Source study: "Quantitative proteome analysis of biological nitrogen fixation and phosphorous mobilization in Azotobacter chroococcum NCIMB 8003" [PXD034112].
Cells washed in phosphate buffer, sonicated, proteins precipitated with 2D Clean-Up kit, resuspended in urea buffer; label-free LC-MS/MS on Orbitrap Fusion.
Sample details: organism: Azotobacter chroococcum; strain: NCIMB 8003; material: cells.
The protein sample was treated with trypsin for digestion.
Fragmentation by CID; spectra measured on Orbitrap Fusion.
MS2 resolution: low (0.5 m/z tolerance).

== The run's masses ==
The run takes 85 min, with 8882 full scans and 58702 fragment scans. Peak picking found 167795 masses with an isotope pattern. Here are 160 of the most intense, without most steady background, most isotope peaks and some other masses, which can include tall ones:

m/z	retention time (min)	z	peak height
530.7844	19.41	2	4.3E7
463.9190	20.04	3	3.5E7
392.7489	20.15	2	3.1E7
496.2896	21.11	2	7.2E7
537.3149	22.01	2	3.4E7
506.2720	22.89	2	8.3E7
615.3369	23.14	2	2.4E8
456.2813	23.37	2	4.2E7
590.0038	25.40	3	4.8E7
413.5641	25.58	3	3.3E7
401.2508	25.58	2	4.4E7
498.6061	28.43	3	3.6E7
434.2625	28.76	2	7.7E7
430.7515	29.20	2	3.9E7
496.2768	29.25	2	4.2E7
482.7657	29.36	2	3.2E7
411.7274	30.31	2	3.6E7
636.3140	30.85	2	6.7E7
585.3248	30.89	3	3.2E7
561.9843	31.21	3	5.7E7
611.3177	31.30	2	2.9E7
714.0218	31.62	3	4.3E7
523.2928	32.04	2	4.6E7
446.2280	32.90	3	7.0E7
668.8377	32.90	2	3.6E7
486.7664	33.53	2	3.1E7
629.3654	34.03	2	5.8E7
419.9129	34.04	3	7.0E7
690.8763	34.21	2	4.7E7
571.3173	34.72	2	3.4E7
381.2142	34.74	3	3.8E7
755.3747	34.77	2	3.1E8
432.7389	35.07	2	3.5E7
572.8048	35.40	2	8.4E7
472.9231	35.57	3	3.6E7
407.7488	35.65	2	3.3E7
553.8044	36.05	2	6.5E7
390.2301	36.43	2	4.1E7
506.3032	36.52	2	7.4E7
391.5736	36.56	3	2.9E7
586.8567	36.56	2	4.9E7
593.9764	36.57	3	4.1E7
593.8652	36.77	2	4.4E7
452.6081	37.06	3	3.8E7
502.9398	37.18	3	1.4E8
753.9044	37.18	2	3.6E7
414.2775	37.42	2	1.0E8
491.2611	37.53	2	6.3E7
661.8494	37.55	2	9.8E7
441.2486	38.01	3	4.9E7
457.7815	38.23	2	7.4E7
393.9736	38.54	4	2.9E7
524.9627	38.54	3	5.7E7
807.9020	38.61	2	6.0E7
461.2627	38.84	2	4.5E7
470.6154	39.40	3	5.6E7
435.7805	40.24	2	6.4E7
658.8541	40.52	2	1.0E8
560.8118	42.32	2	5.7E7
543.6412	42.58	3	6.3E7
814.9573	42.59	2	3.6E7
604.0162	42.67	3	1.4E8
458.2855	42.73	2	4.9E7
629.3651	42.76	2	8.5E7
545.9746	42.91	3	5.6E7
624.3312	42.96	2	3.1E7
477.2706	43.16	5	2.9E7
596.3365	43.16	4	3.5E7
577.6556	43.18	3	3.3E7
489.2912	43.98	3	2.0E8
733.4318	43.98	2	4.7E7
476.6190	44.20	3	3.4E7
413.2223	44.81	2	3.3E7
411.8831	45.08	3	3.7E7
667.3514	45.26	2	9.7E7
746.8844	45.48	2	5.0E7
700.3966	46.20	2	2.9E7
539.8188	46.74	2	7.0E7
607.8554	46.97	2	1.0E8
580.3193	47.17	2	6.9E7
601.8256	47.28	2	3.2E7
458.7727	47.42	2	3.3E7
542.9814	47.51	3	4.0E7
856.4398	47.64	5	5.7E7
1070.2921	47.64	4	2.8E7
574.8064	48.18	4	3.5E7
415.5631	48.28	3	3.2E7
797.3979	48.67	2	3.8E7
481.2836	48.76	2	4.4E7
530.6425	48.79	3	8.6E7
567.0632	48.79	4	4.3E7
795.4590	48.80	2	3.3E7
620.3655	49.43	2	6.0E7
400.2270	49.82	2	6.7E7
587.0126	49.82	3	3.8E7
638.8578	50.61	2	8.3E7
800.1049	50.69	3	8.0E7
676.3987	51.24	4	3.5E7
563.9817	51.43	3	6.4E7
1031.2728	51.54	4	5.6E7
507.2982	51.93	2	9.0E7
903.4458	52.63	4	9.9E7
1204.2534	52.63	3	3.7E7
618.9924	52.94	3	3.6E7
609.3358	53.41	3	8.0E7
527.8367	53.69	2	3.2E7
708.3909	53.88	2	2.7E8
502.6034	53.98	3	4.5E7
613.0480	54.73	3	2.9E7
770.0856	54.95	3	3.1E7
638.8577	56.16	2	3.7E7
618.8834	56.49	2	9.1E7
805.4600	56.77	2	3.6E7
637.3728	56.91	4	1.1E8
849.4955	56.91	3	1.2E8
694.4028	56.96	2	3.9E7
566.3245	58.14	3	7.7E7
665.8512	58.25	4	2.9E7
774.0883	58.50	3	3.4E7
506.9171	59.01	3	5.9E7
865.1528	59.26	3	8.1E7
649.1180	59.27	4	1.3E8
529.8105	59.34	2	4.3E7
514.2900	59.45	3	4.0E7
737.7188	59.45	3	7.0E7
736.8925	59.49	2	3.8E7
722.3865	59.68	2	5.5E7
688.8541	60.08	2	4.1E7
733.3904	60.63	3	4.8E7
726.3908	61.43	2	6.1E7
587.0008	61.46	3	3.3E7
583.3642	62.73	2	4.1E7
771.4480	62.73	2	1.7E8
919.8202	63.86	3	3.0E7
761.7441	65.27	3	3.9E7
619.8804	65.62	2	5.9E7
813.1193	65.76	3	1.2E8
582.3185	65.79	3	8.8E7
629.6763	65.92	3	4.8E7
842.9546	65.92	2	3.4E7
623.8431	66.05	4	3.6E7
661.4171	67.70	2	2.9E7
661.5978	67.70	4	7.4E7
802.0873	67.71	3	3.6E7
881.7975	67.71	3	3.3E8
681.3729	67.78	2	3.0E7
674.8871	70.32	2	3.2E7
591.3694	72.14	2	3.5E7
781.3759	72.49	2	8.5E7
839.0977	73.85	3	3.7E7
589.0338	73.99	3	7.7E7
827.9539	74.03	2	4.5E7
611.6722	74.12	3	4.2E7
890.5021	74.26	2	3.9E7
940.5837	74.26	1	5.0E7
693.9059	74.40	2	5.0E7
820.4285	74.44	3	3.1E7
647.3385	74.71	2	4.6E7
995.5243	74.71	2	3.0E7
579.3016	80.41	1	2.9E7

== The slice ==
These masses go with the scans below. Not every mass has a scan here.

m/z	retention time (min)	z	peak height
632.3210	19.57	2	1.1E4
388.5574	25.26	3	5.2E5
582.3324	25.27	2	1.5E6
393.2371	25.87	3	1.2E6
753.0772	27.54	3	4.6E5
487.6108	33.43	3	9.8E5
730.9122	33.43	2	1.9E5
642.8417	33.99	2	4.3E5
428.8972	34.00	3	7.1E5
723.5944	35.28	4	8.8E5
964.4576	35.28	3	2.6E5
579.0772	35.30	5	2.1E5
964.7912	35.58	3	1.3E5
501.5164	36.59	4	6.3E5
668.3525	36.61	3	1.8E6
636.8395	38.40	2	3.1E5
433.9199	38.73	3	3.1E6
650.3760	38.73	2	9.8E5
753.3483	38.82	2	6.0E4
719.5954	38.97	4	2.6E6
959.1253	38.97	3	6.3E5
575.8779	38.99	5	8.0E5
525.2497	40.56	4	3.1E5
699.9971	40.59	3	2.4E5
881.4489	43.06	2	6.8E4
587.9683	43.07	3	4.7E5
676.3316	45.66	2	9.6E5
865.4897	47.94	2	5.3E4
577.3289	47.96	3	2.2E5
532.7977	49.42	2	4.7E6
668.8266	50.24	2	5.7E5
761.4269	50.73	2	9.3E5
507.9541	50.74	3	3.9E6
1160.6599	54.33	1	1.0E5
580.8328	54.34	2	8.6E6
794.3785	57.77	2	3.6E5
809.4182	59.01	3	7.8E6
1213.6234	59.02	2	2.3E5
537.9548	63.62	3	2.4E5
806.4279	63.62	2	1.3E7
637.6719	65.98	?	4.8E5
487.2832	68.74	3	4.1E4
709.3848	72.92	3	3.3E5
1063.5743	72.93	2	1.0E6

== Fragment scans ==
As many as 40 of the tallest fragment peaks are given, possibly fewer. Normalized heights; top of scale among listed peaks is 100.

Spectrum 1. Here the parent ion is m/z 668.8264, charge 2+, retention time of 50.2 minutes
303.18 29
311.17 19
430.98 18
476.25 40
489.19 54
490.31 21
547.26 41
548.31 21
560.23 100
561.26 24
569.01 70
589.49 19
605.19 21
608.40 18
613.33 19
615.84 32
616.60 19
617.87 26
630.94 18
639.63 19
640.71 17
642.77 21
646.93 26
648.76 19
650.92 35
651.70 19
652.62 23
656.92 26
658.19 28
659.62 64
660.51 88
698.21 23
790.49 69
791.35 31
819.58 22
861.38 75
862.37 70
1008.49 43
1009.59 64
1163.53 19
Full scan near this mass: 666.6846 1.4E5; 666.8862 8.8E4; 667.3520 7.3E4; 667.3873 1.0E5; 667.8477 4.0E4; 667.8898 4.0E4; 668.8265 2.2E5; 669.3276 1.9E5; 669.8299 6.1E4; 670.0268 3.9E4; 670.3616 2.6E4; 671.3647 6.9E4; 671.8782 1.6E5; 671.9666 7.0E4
Peptide matches:
#1 LSQFADDAWQR [firm]
Assigned peaks: 303.18 y2, 489.19 y3, 560.23 y4, 790.49 y6, 861.38 y7, 1008.49 y8, 569.01 y9++, 476.25 b4, 547.26 b5, 311.17 b3-H2O, 659.62 precursor-H2O++, 490.31 y3 isotope, 561.26 y4 isotope, 791.35 y6 isotope

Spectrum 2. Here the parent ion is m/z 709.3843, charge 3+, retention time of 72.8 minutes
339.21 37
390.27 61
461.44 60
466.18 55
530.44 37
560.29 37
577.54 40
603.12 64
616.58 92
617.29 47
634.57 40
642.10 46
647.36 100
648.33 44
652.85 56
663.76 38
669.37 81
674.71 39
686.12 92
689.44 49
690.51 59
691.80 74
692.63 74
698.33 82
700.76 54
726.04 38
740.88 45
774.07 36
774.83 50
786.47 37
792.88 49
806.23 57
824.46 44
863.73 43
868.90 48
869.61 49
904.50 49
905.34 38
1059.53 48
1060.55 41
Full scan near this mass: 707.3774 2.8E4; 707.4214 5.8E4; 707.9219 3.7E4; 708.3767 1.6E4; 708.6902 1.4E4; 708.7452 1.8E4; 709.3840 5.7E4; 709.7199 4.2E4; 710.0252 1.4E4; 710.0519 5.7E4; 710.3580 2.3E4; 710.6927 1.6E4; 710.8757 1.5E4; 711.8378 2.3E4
Peptide matches:
#1 APGLPIDGPLQYDAASVASVGK [good]
Assigned peaks: 390.27 y4, 461.44 y5, 560.29 y6, 647.36 y7, 904.50 y10, 339.21 b4, 1059.53 b11, 530.44 b11++, 669.37 b13++, 740.88 b15++, 868.90 b18++, 648.33 y7 isotope, 1060.55 b11 isotope

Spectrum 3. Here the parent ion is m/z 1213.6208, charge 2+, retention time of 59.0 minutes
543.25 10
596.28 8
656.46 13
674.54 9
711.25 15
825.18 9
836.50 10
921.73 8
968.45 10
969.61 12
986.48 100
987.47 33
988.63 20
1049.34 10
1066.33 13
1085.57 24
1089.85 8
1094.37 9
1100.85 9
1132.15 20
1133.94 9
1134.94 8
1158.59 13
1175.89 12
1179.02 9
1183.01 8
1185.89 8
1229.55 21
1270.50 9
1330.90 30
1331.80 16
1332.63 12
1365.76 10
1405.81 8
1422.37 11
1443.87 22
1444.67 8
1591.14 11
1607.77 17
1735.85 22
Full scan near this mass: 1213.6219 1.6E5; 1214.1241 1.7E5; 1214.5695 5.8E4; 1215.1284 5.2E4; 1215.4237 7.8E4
Peptide matches:
#1 AAGYTNIEYLTGSVPEDQLKEK [good]
Assigned peaks: 986.48 y8, 1085.57 y9, 1229.55 y11, 1443.87 y13, 1735.85 y15, 968.45 y8-H2O, 987.47 y8 isotope

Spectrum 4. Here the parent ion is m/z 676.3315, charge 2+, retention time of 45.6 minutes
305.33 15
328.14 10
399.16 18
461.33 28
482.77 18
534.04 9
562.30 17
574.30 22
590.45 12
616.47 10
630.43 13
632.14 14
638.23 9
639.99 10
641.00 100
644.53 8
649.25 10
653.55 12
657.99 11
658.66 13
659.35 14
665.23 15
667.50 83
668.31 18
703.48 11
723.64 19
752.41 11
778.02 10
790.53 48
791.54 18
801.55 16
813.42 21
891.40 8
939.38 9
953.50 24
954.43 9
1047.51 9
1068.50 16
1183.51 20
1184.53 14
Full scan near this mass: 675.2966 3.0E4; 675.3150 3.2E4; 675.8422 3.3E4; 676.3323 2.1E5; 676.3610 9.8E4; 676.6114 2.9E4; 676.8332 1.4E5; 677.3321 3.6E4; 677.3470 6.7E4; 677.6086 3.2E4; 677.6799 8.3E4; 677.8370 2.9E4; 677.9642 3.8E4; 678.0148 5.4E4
Peptide matches:
#1 APDDYSELGVTGK [fair]
#2 APDDYSEIGVTGK [speculative]
Assigned peaks under the best match: 305.33 y3, 461.33 y5, 574.30 y6, 703.48 y7, 790.53 y8, 953.50 y9, 1068.50 y10, 1183.51 y11, 641.00 y12++, 399.16 b4, 562.30 b5, 649.25 b6, 891.40 b8, 1047.51 b10, 667.50 precursor-H2O++, 791.54 y8 isotope, 954.43 y9 isotope, 1184.53 y11 isotope

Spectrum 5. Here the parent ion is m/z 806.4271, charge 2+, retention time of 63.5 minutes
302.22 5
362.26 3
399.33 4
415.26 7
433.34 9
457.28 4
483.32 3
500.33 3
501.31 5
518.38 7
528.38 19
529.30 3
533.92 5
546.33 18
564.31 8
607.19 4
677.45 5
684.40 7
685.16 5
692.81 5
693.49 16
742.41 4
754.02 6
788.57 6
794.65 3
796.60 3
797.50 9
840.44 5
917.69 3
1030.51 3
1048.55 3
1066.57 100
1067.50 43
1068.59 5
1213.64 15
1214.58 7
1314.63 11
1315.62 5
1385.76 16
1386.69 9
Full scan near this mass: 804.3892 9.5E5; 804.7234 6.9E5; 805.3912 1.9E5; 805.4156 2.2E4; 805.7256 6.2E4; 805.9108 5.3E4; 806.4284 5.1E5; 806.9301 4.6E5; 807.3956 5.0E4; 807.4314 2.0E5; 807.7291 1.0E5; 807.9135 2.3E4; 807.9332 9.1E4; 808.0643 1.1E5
Peptide matches:
#1 IIATFPEYLSDSQK [firm]
Assigned peaks: 362.26 y3, 564.31 y5, 677.45 y6, 840.44 y7, 1066.57 y9, 533.92 y9++, 1213.64 y10, 1314.63 y11, 1385.76 y12, 693.49 y12++, 399.33 b4, 546.33 b5, 684.40 y12-H2O++, 528.38 b5-H2O, 1030.51 b9-H2O, 518.38 a5, 797.50 precursor-H2O++, 1067.50 y9 isotope, 1214.58 y10 isotope, 1315.62 y11 isotope, 1386.69 y12 isotope

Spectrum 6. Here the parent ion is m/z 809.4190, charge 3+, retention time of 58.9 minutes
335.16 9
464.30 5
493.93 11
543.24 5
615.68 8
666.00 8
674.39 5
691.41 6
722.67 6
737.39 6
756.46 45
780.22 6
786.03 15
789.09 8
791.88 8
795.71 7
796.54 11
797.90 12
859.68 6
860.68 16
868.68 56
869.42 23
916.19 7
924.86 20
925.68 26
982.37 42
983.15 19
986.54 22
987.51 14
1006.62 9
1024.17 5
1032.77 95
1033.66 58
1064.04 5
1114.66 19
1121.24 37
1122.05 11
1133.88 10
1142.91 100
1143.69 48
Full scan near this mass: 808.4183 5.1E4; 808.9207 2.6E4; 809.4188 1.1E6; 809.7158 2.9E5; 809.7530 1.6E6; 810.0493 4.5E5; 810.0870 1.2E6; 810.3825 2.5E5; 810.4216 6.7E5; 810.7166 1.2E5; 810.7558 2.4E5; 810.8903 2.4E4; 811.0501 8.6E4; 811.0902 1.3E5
Peptide matches:
#1 AAGYTNIEYLTGSVPEDQLKEK [good]
Assigned peaks: 986.54 y8, 493.93 y8++, 543.24 y9++, 615.68 y11++, 666.00 y12++, 722.67 y13++, 868.68 y15++, 924.86 y16++, 982.37 y17++, 1032.77 y18++, 1142.91 y20++, 786.03 y21+++, 464.30 b5, 691.41 b7, 859.68 y15-H2O++, 916.19 y16-H2O++, 674.39 b7-NH3, 335.16 a4, 987.51 y8 isotope

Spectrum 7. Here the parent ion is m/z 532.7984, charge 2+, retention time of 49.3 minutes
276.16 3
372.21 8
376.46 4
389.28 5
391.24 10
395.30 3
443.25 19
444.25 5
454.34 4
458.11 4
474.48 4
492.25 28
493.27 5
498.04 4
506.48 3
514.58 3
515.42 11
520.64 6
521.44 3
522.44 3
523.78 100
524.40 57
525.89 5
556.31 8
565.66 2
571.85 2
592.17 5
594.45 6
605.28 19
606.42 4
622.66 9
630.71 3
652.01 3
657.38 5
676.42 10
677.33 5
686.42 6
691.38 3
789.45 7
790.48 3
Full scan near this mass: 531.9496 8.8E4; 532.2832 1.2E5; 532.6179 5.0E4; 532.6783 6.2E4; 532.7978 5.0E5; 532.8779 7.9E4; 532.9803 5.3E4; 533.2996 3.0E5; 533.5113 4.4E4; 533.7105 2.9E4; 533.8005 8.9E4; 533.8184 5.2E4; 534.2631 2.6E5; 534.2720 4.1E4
Peptide matches:
#1 QFLALTSER [firm]
Assigned peaks: 391.24 y3, 492.25 y4, 605.28 y5, 676.42 y6, 789.45 y7, 395.30 y7++, 276.16 b2, 389.28 b3, 372.21 b3-NH3, 443.25 b4-NH3, 556.31 b5-NH3, 657.38 b6-NH3, 523.78 precursor-H2O++, 444.25 b4-NH3 isotope, 493.27 y4 isotope, 606.42 y5 isotope, 677.33 y6 isotope, 790.48 y7 isotope

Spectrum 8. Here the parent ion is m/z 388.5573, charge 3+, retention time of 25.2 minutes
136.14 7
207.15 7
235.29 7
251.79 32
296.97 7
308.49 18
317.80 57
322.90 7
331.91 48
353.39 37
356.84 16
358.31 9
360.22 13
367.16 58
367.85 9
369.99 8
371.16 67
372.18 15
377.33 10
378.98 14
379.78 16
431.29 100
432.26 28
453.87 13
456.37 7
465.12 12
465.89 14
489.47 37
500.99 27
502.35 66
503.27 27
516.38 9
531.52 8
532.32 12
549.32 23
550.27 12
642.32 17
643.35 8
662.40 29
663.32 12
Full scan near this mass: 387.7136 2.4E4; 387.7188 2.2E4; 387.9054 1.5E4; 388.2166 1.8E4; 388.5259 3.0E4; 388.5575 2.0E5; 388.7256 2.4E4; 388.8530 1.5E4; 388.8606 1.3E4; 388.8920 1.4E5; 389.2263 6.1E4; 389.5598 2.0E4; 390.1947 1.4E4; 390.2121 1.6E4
Peptide matches:
#1 YAKGELAAKVN [firm]
Assigned peaks: 360.22 y3, 431.29 y4, 502.35 y5, 251.79 y5++, 308.49 y6++, 500.99 y10++, 235.29 b2, 549.32 b5, 662.40 b6, 331.91 b6++, 367.16 b7++, 516.38 b10++, 456.37 y9-H2O++, 532.32 b5-NH3, 322.90 b6-H2O++, 358.31 b7-H2O++, 207.15 a2, 432.26 y4 isotope, 503.27 y5 isotope, 663.32 b6 isotope

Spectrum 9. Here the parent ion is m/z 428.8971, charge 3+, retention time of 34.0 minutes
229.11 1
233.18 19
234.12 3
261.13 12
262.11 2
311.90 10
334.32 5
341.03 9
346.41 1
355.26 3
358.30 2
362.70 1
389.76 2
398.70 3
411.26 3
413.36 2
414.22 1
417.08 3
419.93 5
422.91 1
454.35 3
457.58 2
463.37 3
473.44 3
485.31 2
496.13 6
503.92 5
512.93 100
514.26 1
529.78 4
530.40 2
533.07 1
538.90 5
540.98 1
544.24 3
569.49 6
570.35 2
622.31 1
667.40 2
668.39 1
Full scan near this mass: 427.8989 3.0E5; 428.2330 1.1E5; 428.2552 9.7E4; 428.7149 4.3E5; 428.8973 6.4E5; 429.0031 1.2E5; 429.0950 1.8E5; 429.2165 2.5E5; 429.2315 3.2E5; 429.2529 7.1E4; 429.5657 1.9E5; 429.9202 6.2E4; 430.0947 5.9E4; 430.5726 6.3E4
Peptide matches:
#1 FIVEEPGTQHK [firm]
Assigned peaks: 667.40 y6, 334.32 y6++, 398.70 y7++, 463.37 y8++, 512.93 y9++, 261.13 b2, 358.30 b6++, 233.18 a2, 668.39 y6 isotope

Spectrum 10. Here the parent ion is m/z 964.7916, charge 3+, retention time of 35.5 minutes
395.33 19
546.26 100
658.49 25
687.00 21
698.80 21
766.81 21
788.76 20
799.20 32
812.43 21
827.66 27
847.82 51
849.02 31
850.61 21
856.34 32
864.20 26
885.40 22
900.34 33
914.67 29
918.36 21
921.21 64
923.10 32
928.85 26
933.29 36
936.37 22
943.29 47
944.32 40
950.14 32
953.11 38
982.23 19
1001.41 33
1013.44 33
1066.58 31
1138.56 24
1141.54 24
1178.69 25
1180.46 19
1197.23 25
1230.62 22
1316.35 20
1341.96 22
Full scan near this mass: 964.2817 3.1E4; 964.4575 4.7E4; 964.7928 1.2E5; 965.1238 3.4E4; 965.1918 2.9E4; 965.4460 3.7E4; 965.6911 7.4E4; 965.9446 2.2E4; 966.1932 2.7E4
Peptide matches:
#1 TTLNGEGLQHEDGHSHIM(ox)ASTIPNC(cam)R at M+1 [good]
Assigned peaks: 546.26 y4, 918.36 y8, 1178.69 y10, 658.49 y11++, 799.20 y14++, 856.34 y15++, 921.21 y16++, 1138.56 y20++, 914.67 b9, 1180.46 b11, 1066.58 b20++

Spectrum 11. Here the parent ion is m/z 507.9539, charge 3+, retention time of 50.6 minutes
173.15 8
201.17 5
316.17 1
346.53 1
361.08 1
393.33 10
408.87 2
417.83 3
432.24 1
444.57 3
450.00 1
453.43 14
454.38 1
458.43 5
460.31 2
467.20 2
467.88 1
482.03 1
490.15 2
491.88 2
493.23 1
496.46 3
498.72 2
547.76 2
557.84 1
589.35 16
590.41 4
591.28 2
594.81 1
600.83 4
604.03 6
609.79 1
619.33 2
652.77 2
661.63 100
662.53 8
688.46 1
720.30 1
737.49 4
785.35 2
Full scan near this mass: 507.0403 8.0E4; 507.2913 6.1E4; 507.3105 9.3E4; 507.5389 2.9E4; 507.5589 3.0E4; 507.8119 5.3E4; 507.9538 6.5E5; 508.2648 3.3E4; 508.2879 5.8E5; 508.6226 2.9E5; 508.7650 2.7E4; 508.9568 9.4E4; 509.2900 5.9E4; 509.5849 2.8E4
Peptide matches:
#1 SIDIHGNPVEVITK [firm]
Assigned peaks: 460.31 y4, 589.35 y5, 785.35 y7, 393.33 y7++, 604.03 y11++, 661.63 y12++, 201.17 b2, 737.49 b7, 417.83 b8++, 458.43 b9-H2O++, 173.15 a2, 590.41 y5 isotope

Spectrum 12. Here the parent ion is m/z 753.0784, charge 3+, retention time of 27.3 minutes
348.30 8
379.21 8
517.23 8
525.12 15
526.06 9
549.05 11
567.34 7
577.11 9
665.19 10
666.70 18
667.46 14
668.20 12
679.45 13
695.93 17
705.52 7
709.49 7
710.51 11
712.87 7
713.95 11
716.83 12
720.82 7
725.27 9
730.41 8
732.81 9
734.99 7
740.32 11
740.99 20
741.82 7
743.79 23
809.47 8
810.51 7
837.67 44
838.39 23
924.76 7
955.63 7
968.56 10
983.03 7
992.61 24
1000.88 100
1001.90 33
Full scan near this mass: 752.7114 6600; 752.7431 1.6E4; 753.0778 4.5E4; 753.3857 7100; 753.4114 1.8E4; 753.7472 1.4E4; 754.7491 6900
Peptide matches:
#1 QKPTQPPIKNEADNGLHNVR at M+1 [good]
Assigned peaks: 525.12 y4, 348.30 y6++, 809.47 y7, 740.32 y13++, 837.67 y15++, 1000.88 y18++, 983.03 b18-H2O++

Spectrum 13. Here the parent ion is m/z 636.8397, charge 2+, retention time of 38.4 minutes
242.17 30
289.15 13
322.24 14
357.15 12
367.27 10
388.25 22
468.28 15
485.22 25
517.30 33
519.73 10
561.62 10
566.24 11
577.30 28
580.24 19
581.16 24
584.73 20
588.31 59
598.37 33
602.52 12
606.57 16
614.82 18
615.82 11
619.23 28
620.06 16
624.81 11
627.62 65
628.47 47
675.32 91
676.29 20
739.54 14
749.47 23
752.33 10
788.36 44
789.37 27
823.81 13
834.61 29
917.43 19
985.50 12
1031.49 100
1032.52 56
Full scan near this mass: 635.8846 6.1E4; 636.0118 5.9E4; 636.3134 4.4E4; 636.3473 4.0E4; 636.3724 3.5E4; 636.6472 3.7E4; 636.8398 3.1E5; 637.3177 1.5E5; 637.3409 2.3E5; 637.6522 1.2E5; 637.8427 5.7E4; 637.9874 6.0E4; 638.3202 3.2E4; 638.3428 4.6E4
Peptide matches:
#1 LQNELSAEVNR [firm]
Assigned peaks: 289.15 y2, 388.25 y3, 517.30 y4, 588.31 y5, 675.32 y6, 788.36 y7, 917.43 y8, 1031.49 y9, 242.17 b2, 485.22 b4, 598.37 b5, 468.28 b4-NH3, 580.24 y10++ or b5-H2O, 627.62 precursor-H2O++, 676.29 y6 isotope, 789.37 y7 isotope, 1032.52 y9 isotope

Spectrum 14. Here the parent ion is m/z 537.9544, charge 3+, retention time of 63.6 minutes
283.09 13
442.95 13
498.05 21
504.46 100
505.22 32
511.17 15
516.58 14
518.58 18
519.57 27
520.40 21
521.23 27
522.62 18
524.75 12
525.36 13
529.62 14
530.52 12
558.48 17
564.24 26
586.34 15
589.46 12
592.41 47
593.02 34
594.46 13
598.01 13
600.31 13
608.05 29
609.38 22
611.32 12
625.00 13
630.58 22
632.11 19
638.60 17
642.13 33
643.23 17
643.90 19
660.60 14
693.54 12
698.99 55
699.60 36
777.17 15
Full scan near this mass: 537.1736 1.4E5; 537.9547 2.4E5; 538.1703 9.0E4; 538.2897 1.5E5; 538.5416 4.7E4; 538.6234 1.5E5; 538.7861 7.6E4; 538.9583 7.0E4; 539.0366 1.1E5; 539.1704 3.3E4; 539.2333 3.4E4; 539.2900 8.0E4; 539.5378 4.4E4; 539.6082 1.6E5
Peptide matches:
#1 IIATFPEYLSDSQK [tentative]
Assigned peaks: 564.24 y5, 693.54 y12++, 524.75 b9++ or y9-H2O++

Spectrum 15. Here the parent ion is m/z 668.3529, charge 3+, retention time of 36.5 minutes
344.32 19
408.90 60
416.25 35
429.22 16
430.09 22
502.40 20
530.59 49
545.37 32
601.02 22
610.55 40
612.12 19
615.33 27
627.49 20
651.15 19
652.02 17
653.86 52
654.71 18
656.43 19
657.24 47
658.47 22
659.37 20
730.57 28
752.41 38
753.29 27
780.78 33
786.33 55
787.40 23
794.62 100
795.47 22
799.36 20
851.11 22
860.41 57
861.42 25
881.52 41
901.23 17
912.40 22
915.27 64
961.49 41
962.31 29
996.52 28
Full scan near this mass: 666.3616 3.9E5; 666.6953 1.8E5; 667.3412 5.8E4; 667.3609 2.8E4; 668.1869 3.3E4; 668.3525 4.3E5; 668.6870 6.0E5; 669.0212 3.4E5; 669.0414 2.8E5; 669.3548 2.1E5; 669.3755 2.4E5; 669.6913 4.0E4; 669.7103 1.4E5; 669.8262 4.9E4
Peptide matches:
#1 SGTRREELLTGEEELQR [firm]
Assigned peaks: 416.25 y3, 545.37 y4, 860.41 y7, 961.49 y8, 344.32 b6++, 408.90 b7++, 601.02 b11++, 794.62 b14++, 851.11 b15++, 915.27 b16++, 610.55 b16+++, 799.36 b7-NH3, 656.43 y5-H2O or b12-H2O++, 861.42 y7 isotope, 962.31 y8 isotope

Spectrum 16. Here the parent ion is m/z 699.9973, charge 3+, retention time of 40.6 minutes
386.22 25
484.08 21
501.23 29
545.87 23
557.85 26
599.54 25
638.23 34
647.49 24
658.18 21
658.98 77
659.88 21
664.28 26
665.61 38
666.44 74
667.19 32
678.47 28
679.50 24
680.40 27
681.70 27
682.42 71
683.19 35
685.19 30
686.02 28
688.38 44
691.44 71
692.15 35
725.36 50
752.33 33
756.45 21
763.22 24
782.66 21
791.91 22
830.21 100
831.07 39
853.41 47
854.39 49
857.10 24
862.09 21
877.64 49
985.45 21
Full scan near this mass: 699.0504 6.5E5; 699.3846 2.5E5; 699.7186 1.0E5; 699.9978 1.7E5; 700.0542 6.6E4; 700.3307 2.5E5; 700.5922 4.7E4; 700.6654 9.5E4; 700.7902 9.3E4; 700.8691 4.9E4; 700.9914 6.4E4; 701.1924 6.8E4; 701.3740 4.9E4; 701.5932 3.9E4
Peptide matches:
#1 TGGSHGWNTSFLTNHDNPR [firm]
Assigned peaks: 386.22 y3, 501.23 y4, 638.23 y5, 752.33 y6, 853.41 y7, 830.21 y14++, 599.54 y15+++, 647.49 y17+++, 666.44 y18+++, 985.45 b10, 857.10 b16++

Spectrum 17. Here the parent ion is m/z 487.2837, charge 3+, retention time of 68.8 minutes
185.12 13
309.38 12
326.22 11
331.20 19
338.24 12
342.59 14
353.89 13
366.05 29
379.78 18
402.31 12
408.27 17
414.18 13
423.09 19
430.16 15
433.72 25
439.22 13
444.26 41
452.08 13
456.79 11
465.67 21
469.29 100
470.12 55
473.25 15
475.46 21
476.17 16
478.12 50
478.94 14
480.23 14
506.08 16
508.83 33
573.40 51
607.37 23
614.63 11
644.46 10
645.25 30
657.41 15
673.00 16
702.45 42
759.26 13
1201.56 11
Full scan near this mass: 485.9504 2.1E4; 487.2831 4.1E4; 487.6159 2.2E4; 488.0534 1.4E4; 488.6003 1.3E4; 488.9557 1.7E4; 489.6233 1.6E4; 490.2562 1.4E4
Peptide matches:
#1 DLRPYLEELAIK [firm]
Assigned peaks: 331.20 y3, 444.26 y4, 573.40 y5, 702.45 y6, 408.27 y7++, 673.00 y11++, 645.25 b5, 379.78 b6++, 508.83 b8++, 657.41 b11++, 607.37 y10-H2O++

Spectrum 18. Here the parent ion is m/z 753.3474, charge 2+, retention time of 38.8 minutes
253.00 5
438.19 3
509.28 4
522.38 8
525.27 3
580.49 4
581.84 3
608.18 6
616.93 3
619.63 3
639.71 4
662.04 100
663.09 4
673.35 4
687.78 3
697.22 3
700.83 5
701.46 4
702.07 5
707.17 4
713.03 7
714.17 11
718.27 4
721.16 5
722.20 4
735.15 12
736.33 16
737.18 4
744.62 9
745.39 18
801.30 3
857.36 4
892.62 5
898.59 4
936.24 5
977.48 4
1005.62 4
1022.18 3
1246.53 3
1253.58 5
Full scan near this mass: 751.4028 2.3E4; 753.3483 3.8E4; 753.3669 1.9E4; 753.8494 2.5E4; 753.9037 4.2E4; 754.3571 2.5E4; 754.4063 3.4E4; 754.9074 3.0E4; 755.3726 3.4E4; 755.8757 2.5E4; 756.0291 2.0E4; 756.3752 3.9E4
Peptide matches:
#1 HDGQAVTC(cam)DDFIK [good]
Assigned peaks: 522.38 y4, 1253.58 y11, 253.00 b2, 438.19 b4, 509.28 b5, 608.18 b6, 1246.53 b11, 744.62 precursor-H2O++

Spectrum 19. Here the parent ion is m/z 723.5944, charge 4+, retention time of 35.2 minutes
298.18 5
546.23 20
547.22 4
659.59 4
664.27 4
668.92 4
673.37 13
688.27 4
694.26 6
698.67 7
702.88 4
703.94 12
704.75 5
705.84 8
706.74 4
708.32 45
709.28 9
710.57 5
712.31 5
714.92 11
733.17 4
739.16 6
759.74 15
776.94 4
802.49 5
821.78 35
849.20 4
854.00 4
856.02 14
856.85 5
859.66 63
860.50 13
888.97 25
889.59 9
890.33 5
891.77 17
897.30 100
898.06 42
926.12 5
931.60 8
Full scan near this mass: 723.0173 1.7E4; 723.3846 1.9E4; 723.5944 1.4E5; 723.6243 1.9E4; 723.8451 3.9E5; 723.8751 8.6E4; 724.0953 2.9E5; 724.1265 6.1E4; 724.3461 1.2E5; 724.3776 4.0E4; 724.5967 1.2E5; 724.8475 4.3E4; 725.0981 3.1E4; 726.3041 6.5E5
Peptide matches:
#1 TTLNGEGLQHEDGHSHIM(ox)ASTIPNC(cam)R [good]
Assigned peaks: 546.23 y4, 759.74 y20+++, 821.78 y22+++, 859.66 y23+++, 897.30 y24+++, 673.37 b7, 298.18 b3-H2O, 547.22 y4 isotope

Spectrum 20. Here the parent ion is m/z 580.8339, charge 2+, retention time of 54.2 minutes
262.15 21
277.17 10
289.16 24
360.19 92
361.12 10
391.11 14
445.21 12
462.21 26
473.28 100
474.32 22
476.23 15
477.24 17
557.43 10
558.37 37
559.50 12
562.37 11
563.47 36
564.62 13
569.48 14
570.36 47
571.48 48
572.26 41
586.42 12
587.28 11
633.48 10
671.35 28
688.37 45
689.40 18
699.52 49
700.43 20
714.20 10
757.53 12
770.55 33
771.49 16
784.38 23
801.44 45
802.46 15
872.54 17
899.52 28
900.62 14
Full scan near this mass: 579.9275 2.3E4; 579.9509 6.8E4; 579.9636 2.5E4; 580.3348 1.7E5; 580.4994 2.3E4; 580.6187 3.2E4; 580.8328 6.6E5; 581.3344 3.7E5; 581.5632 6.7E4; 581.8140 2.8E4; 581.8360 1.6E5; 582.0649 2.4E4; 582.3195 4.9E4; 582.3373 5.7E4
Peptide matches:
#1 FNEALLIANR [firm]
Assigned peaks: 289.16 y2, 360.19 y3, 473.28 y4, 586.42 y5, 699.52 y6, 770.55 y7, 899.52 y8, 262.15 b2, 391.11 b3, 462.21 b4, 688.37 b6, 801.44 b7, 872.54 b8, 445.21 b4-NH3, 671.35 b6-NH3, 784.38 b7-NH3, 571.48 precursor-H2O++, 361.12 y3 isotope, 474.32 y4 isotope, 689.40 b6 isotope, 700.43 y6 isotope, 771.49 y7 isotope, 802.46 b7 isotope, 900.62 y8 isotope

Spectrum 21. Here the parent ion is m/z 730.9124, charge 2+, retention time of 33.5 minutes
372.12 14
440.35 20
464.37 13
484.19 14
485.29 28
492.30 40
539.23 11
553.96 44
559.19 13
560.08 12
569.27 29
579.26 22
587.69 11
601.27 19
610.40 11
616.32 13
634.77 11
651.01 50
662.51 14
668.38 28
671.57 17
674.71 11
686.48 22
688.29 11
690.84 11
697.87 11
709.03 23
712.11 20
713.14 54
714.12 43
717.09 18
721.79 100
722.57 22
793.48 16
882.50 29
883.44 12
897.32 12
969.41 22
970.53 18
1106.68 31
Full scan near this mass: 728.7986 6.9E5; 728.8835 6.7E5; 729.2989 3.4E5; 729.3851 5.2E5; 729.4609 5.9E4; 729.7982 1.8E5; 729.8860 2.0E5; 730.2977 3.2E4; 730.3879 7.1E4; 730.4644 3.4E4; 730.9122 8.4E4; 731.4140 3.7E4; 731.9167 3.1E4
Peptide matches:
#1 GLALHSTLVEAHGR [firm]
Assigned peaks: 440.35 y4, 569.27 y5, 668.38 y6, 882.50 y8, 969.41 y9, 485.29 y9++, 1106.68 y10, 553.96 y10++, 610.40 y11++, 492.30 b5, 579.26 b6, 793.48 b8, 464.37 a5, 721.79 precursor-H2O++, 883.44 y8 isotope

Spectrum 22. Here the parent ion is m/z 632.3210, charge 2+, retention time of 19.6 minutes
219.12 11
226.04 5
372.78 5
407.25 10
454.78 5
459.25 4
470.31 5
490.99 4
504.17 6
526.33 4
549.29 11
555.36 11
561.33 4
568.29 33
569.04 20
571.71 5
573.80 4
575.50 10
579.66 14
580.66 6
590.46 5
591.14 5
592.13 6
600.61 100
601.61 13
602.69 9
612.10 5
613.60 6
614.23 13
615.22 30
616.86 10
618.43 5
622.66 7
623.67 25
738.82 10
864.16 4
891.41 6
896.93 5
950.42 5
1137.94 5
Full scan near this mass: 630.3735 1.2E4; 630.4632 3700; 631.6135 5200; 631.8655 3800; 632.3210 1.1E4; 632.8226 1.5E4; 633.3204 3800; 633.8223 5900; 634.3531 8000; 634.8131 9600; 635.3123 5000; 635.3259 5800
Peptide matches: unassigned

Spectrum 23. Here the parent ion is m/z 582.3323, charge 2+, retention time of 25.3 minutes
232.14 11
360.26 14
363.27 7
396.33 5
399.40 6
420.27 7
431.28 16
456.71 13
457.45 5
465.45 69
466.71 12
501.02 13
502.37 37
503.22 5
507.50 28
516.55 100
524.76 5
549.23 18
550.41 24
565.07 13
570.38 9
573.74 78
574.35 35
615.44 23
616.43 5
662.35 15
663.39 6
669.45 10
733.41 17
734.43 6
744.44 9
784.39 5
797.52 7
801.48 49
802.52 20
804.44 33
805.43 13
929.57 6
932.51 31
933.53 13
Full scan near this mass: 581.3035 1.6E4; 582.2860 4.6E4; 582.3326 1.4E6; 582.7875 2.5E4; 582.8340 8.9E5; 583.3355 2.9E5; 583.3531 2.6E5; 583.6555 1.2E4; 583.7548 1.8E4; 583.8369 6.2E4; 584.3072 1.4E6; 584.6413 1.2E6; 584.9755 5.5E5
The same neutral mass as scan 8, in a different charge state and at about the same time. Recurring here: that scan's b5, b6, b10++, y3, y4, y5 and y10++.
Peptide matches:
#1 YAKGELAAKVN [firm]
Assigned peaks: 232.14 y2, 360.26 y3, 431.28 y4, 502.37 y5, 615.44 y6, 744.44 y7, 801.48 y8, 929.57 y9, 465.45 y9++, 501.02 y10++, 363.27 b3, 420.27 b4, 549.23 b5, 662.35 b6, 733.41 b7, 804.44 b8, 932.51 b9, 516.55 b10++, 784.39 y8-NH3, 573.74 precursor-H2O++, 503.22 y5 isotope, 616.43 y6 isotope, 663.39 b6 isotope, 734.43 b7 isotope, 802.52 y8 isotope, 805.43 b8 isotope, 933.53 b9 isotope

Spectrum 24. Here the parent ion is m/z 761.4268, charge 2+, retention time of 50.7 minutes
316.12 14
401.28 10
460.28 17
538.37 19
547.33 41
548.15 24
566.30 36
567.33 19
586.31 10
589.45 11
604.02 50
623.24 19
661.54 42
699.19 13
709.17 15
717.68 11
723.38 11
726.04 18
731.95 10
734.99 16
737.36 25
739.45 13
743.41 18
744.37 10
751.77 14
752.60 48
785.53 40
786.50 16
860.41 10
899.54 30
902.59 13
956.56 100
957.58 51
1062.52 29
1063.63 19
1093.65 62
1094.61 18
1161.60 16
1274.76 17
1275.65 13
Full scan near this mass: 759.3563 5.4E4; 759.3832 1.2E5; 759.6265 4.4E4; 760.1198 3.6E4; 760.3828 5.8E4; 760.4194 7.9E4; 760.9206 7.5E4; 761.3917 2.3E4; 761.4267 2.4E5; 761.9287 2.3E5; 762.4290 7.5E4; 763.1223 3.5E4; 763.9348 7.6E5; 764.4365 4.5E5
Same neutral mass as scan 11, in a different charge state and at about the same time. The peaks in common include that scan's b7, y4, y5, y7, y11++ and y12++.
Peptide matches:
#1 SIDIHGNPVEVITK [firm]
Assigned peaks: 460.28 y4, 589.45 y5, 785.53 y7, 899.54 y8, 956.56 y9, 1093.65 y10, 547.33 y10++, 604.02 y11++, 661.54 y12++, 316.12 b3, 566.30 b5, 623.24 b6, 737.36 b7, 1062.52 b10, 1161.60 b11, 1274.76 b12, 401.28 a4, 538.37 a5 or y10-H2O++, 752.60 precursor-H2O++, 786.50 y7 isotope, 957.58 y9 isotope, 1063.63 b10 isotope, 1094.61 y10 isotope, 1275.65 b12 isotope

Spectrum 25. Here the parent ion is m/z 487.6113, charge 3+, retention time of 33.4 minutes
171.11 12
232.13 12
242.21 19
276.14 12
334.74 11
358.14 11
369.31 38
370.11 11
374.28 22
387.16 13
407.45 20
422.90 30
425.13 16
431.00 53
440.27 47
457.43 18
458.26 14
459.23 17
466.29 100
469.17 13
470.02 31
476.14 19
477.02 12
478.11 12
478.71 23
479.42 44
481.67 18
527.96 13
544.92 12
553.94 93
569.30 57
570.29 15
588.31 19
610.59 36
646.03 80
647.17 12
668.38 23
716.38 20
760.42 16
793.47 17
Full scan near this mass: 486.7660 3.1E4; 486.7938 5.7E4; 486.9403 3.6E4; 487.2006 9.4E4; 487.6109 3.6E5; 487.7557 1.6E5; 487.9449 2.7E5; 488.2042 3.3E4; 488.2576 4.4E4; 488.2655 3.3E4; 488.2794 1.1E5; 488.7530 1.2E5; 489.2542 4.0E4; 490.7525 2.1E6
Same neutral mass as scan 21, in a different charge state and at about the same time. Recurring here: scan 21's b8, y4, y5, y6, y10++ and y11++.
Peptide matches:
#1 GLALHSTLVEAHGR [firm]
Assigned peaks: 232.13 y2, 369.31 y3, 440.27 y4, 569.30 y5, 668.38 y6, 334.74 y6++, 553.94 y10++, 610.59 y11++, 407.45 y11+++, 646.03 y12++, 431.00 y12+++, 171.11 b2, 242.21 b3, 793.47 b8, 544.92 y10-H2O++, 481.67 precursor-H2O+++, 570.29 y5 isotope

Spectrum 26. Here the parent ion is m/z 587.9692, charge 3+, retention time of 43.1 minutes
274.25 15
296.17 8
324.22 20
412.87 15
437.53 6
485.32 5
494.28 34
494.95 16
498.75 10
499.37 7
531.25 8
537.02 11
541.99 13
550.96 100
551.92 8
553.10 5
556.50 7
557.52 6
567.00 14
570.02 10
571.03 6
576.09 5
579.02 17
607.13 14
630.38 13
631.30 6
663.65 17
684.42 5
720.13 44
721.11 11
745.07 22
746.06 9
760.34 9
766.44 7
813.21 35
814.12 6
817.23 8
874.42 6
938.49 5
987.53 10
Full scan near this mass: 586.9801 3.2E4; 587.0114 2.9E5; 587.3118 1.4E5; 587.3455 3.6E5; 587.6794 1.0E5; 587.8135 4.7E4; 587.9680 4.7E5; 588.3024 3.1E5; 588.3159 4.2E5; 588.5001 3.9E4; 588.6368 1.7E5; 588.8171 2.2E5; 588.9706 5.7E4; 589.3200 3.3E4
Peptide matches:
#1 HWLITDGDGHVQEVR [firm]
Assigned peaks: 274.25 y2, 531.25 y4, 630.38 y5, 556.50 y10++, 607.13 y11++, 663.65 y12++, 720.13 y13++, 813.21 y14++, 324.22 b2, 766.44 b6, 938.49 b8, 567.00 b10++, 745.07 b13++, 296.17 a2, 631.30 y5 isotope

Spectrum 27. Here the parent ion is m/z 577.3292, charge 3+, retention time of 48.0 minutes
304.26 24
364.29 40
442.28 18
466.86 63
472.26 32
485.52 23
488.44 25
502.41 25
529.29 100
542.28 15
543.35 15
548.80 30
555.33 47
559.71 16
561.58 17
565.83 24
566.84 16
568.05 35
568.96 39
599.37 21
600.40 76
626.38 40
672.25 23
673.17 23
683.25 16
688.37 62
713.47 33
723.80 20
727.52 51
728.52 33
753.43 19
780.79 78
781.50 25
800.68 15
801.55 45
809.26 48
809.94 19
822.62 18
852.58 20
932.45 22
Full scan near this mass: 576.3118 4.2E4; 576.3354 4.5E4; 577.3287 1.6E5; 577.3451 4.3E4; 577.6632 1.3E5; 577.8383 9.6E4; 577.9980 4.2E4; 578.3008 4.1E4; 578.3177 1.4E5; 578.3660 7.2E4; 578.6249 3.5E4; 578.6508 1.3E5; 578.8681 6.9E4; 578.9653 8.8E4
Peptide matches:
#1 LGNASFVDKAPAEVIAK [good]
Assigned peaks: 727.52 y7, 364.29 y7++, 688.37 y13++, 723.80 y14++, 780.79 y15++, 809.26 y16++, 932.45 b9, 466.86 b9++, 502.41 b10++, 672.25 b7-NH3

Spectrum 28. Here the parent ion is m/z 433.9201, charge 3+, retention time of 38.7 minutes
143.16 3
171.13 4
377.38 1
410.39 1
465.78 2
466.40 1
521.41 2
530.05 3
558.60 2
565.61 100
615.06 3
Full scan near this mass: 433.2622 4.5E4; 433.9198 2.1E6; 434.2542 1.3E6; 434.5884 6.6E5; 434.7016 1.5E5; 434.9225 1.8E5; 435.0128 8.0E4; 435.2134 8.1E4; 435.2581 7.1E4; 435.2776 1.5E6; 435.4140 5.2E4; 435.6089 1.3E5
Peptide matches:
#1 AVAQGIEDAIGKK [good]
Assigned peaks: 465.78 y9++, 530.05 y10++, 565.61 y11++, 615.06 y12++, 171.13 b2, 143.16 a2

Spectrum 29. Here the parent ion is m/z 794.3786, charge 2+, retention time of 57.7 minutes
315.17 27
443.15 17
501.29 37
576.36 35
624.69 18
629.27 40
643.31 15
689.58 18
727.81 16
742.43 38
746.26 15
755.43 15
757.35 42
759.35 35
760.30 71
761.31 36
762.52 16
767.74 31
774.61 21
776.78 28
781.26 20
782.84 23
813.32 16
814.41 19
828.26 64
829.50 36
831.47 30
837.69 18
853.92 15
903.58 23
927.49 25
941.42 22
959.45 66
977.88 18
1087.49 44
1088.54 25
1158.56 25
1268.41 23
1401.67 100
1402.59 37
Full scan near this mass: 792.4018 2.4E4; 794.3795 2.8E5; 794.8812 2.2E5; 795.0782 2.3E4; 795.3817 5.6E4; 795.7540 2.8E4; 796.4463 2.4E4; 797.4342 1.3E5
Peptide matches:
#1 ATFPDEVAQGAADQPA [firm]
Assigned peaks: 315.17 y3, 501.29 y5, 629.27 y7, 757.35 y8, 828.26 y9, 927.49 y10, 760.30 b7, 831.47 b8, 959.45 b9, 1087.49 b11, 1158.56 b12, 1401.67 b14, 643.31 b6-H2O, 742.43 b7-H2O, 813.32 b8-H2O, 941.42 b9-H2O, 761.31 b7 isotope, 1088.54 b11 isotope, 1402.59 b14 isotope

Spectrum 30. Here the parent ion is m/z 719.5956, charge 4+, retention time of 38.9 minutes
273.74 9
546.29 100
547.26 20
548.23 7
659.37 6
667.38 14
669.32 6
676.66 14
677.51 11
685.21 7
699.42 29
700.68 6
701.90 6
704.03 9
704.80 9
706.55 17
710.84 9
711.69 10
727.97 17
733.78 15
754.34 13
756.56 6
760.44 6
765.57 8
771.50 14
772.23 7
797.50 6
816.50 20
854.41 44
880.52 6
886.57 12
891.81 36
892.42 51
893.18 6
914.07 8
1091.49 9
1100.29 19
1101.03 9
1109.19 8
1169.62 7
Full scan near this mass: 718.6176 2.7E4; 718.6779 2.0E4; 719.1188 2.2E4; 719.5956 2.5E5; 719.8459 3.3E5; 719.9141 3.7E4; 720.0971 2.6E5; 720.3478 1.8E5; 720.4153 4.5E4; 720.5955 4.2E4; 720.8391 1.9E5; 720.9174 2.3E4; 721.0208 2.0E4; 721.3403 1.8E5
Relative to scan 19, this peptide measures about 16.00 Da lighter. The peaks in common include that scan's y4. Shifted by that mass, divided by the ion's charge: that scan's y23+++ to 854.41, y24+++ to 891.81.
Peptide matches:
#1 TTLNGEGLQHEDGHSHIMASTIPNC(cam)R [tentative]
#2 TTLNGEGLQHEDGHSHM(ox)LAATIPNC(cam)R [speculative]
Assigned peaks under the best match: 546.29 y4, 273.74 y4++, 659.37 y5, 760.44 y6, 854.41 y23+++, 891.81 y24+++, 676.66 b13++, 914.07 b17++, 1109.19 b21++, 1100.29 b21-H2O++, 547.26 y4 isotope

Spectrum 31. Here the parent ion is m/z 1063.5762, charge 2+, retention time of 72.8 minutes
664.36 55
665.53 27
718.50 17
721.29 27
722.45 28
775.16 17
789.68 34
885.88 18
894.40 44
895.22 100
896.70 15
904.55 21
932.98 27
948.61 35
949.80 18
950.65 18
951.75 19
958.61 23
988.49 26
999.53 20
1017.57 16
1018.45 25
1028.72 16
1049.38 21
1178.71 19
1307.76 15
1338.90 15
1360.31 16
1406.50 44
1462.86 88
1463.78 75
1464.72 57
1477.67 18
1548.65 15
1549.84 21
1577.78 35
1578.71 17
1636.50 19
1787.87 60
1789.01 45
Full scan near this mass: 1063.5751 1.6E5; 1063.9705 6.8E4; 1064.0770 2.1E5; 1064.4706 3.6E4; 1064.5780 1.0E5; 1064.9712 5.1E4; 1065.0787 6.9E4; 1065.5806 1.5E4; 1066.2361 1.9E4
Peptide matches:
#1 APGLPIDGPLQYDAASVASVGK [good]
Assigned peaks: 718.50 y8, 904.55 y10, 1462.86 y15, 1577.78 y16, 1787.87 y18, 894.40 y18++, 664.36 b7, 721.29 b8, 1178.71 y12-NH3, 1548.65 b16-H2O, 1549.84 b16-NH3, 789.68 y16++ or y9, 665.53 b7 isotope, 1463.78 y15 isotope, 1578.71 y16 isotope, 1789.01 y18 isotope

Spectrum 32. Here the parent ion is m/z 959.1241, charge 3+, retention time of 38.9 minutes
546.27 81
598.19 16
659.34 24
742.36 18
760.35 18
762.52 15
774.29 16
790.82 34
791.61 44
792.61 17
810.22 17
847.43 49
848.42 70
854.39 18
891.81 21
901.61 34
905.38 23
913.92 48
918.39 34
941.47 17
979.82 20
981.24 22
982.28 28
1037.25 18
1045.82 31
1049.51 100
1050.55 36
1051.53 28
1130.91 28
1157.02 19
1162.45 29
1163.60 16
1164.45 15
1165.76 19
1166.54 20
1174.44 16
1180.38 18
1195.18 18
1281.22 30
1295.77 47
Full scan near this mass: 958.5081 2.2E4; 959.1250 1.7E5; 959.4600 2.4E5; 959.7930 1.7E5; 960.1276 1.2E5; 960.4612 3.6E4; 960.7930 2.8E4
Relative to scan 19, this peptide measures about 16.00 Da lighter. The peaks in common include scan 19's y4. Shifted by that mass, divided by the ion's charge: scan 19's y23+++ to 854.39, y24+++ to 891.81.
Peptide matches:
#1 TTLNGEGLQHEDGHSHIMASTIPNC(cam)R [firm]
Assigned peaks: 546.27 y4, 659.34 y5, 760.35 y6, 847.43 y7, 918.39 y8, 1049.51 y9, 762.52 y13++, 790.82 y14++, 848.42 y15++, 1045.82 y18++, 1130.91 y20++, 1195.18 y21++, 854.39 y23+++, 891.81 y24+++, 913.92 b17++, 979.82 b18++, 1165.76 b22++, 742.36 y6-H2O, 1157.02 b22-NH3++ or b22-H2O++, 1050.55 y9 isotope

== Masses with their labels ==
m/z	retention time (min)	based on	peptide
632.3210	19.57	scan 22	unknown
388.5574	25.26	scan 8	YAKGELAAKVN
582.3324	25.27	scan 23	YAKGELAAKVN
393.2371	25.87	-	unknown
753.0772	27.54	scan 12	QKPTQPPIKNEADNGLHNVR at M+1
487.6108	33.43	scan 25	GLALHSTLVEAHGR
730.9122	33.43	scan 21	GLALHSTLVEAHGR
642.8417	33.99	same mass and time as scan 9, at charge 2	FIVEEPGTQHK
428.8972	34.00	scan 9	FIVEEPGTQHK
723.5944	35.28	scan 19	TTLNGEGLQHEDGHSHIM(ox)ASTIPNC(cam)R
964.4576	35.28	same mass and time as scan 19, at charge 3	TTLNGEGLQHEDGHSHIM(ox)ASTIPNC(cam)R
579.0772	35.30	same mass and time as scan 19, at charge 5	TTLNGEGLQHEDGHSHIM(ox)ASTIPNC(cam)R
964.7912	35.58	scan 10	TTLNGEGLQHEDGHSHIM(ox)ASTIPNC(cam)R at M+1
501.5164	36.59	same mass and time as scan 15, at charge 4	SGTRREELLTGEEELQR
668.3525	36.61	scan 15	SGTRREELLTGEEELQR
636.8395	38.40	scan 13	LQNELSAEVNR
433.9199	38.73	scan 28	AVAQGIEDAIGKK
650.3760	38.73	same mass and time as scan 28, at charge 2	AVAQGIEDAIGKK
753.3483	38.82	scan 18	HDGQAVTC(cam)DDFIK
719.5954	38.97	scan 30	TTLNGEGLQHEDGHSHIMASTIPNC(cam)R (uncertain)
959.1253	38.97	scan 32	TTLNGEGLQHEDGHSHIMASTIPNC(cam)R
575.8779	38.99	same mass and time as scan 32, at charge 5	TTLNGEGLQHEDGHSHIMASTIPNC(cam)R
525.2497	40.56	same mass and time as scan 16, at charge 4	TGGSHGWNTSFLTNHDNPR
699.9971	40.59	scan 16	TGGSHGWNTSFLTNHDNPR
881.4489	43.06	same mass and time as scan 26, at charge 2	HWLITDGDGHVQEVR
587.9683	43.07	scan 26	HWLITDGDGHVQEVR
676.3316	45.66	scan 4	APDDYSELGVTGK (I or L uncertain)
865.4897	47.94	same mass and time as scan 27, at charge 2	LGNASFVDKAPAEVIAK
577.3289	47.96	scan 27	LGNASFVDKAPAEVIAK
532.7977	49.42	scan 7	QFLALTSER
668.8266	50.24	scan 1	LSQFADDAWQR
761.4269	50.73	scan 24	SIDIHGNPVEVITK
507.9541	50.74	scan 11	SIDIHGNPVEVITK
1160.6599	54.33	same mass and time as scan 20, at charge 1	FNEALLIANR
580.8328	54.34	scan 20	FNEALLIANR
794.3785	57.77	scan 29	ATFPDEVAQGAADQPA
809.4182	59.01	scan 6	AAGYTNIEYLTGSVPEDQLKEK
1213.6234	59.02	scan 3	AAGYTNIEYLTGSVPEDQLKEK
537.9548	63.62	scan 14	IIATFPEYLSDSQK (uncertain)
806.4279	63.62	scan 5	IIATFPEYLSDSQK
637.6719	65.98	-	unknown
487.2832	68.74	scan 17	DLRPYLEELAIK
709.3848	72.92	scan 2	APGLPIDGPLQYDAASVASVGK
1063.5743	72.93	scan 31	APGLPIDGPLQYDAASVASVGK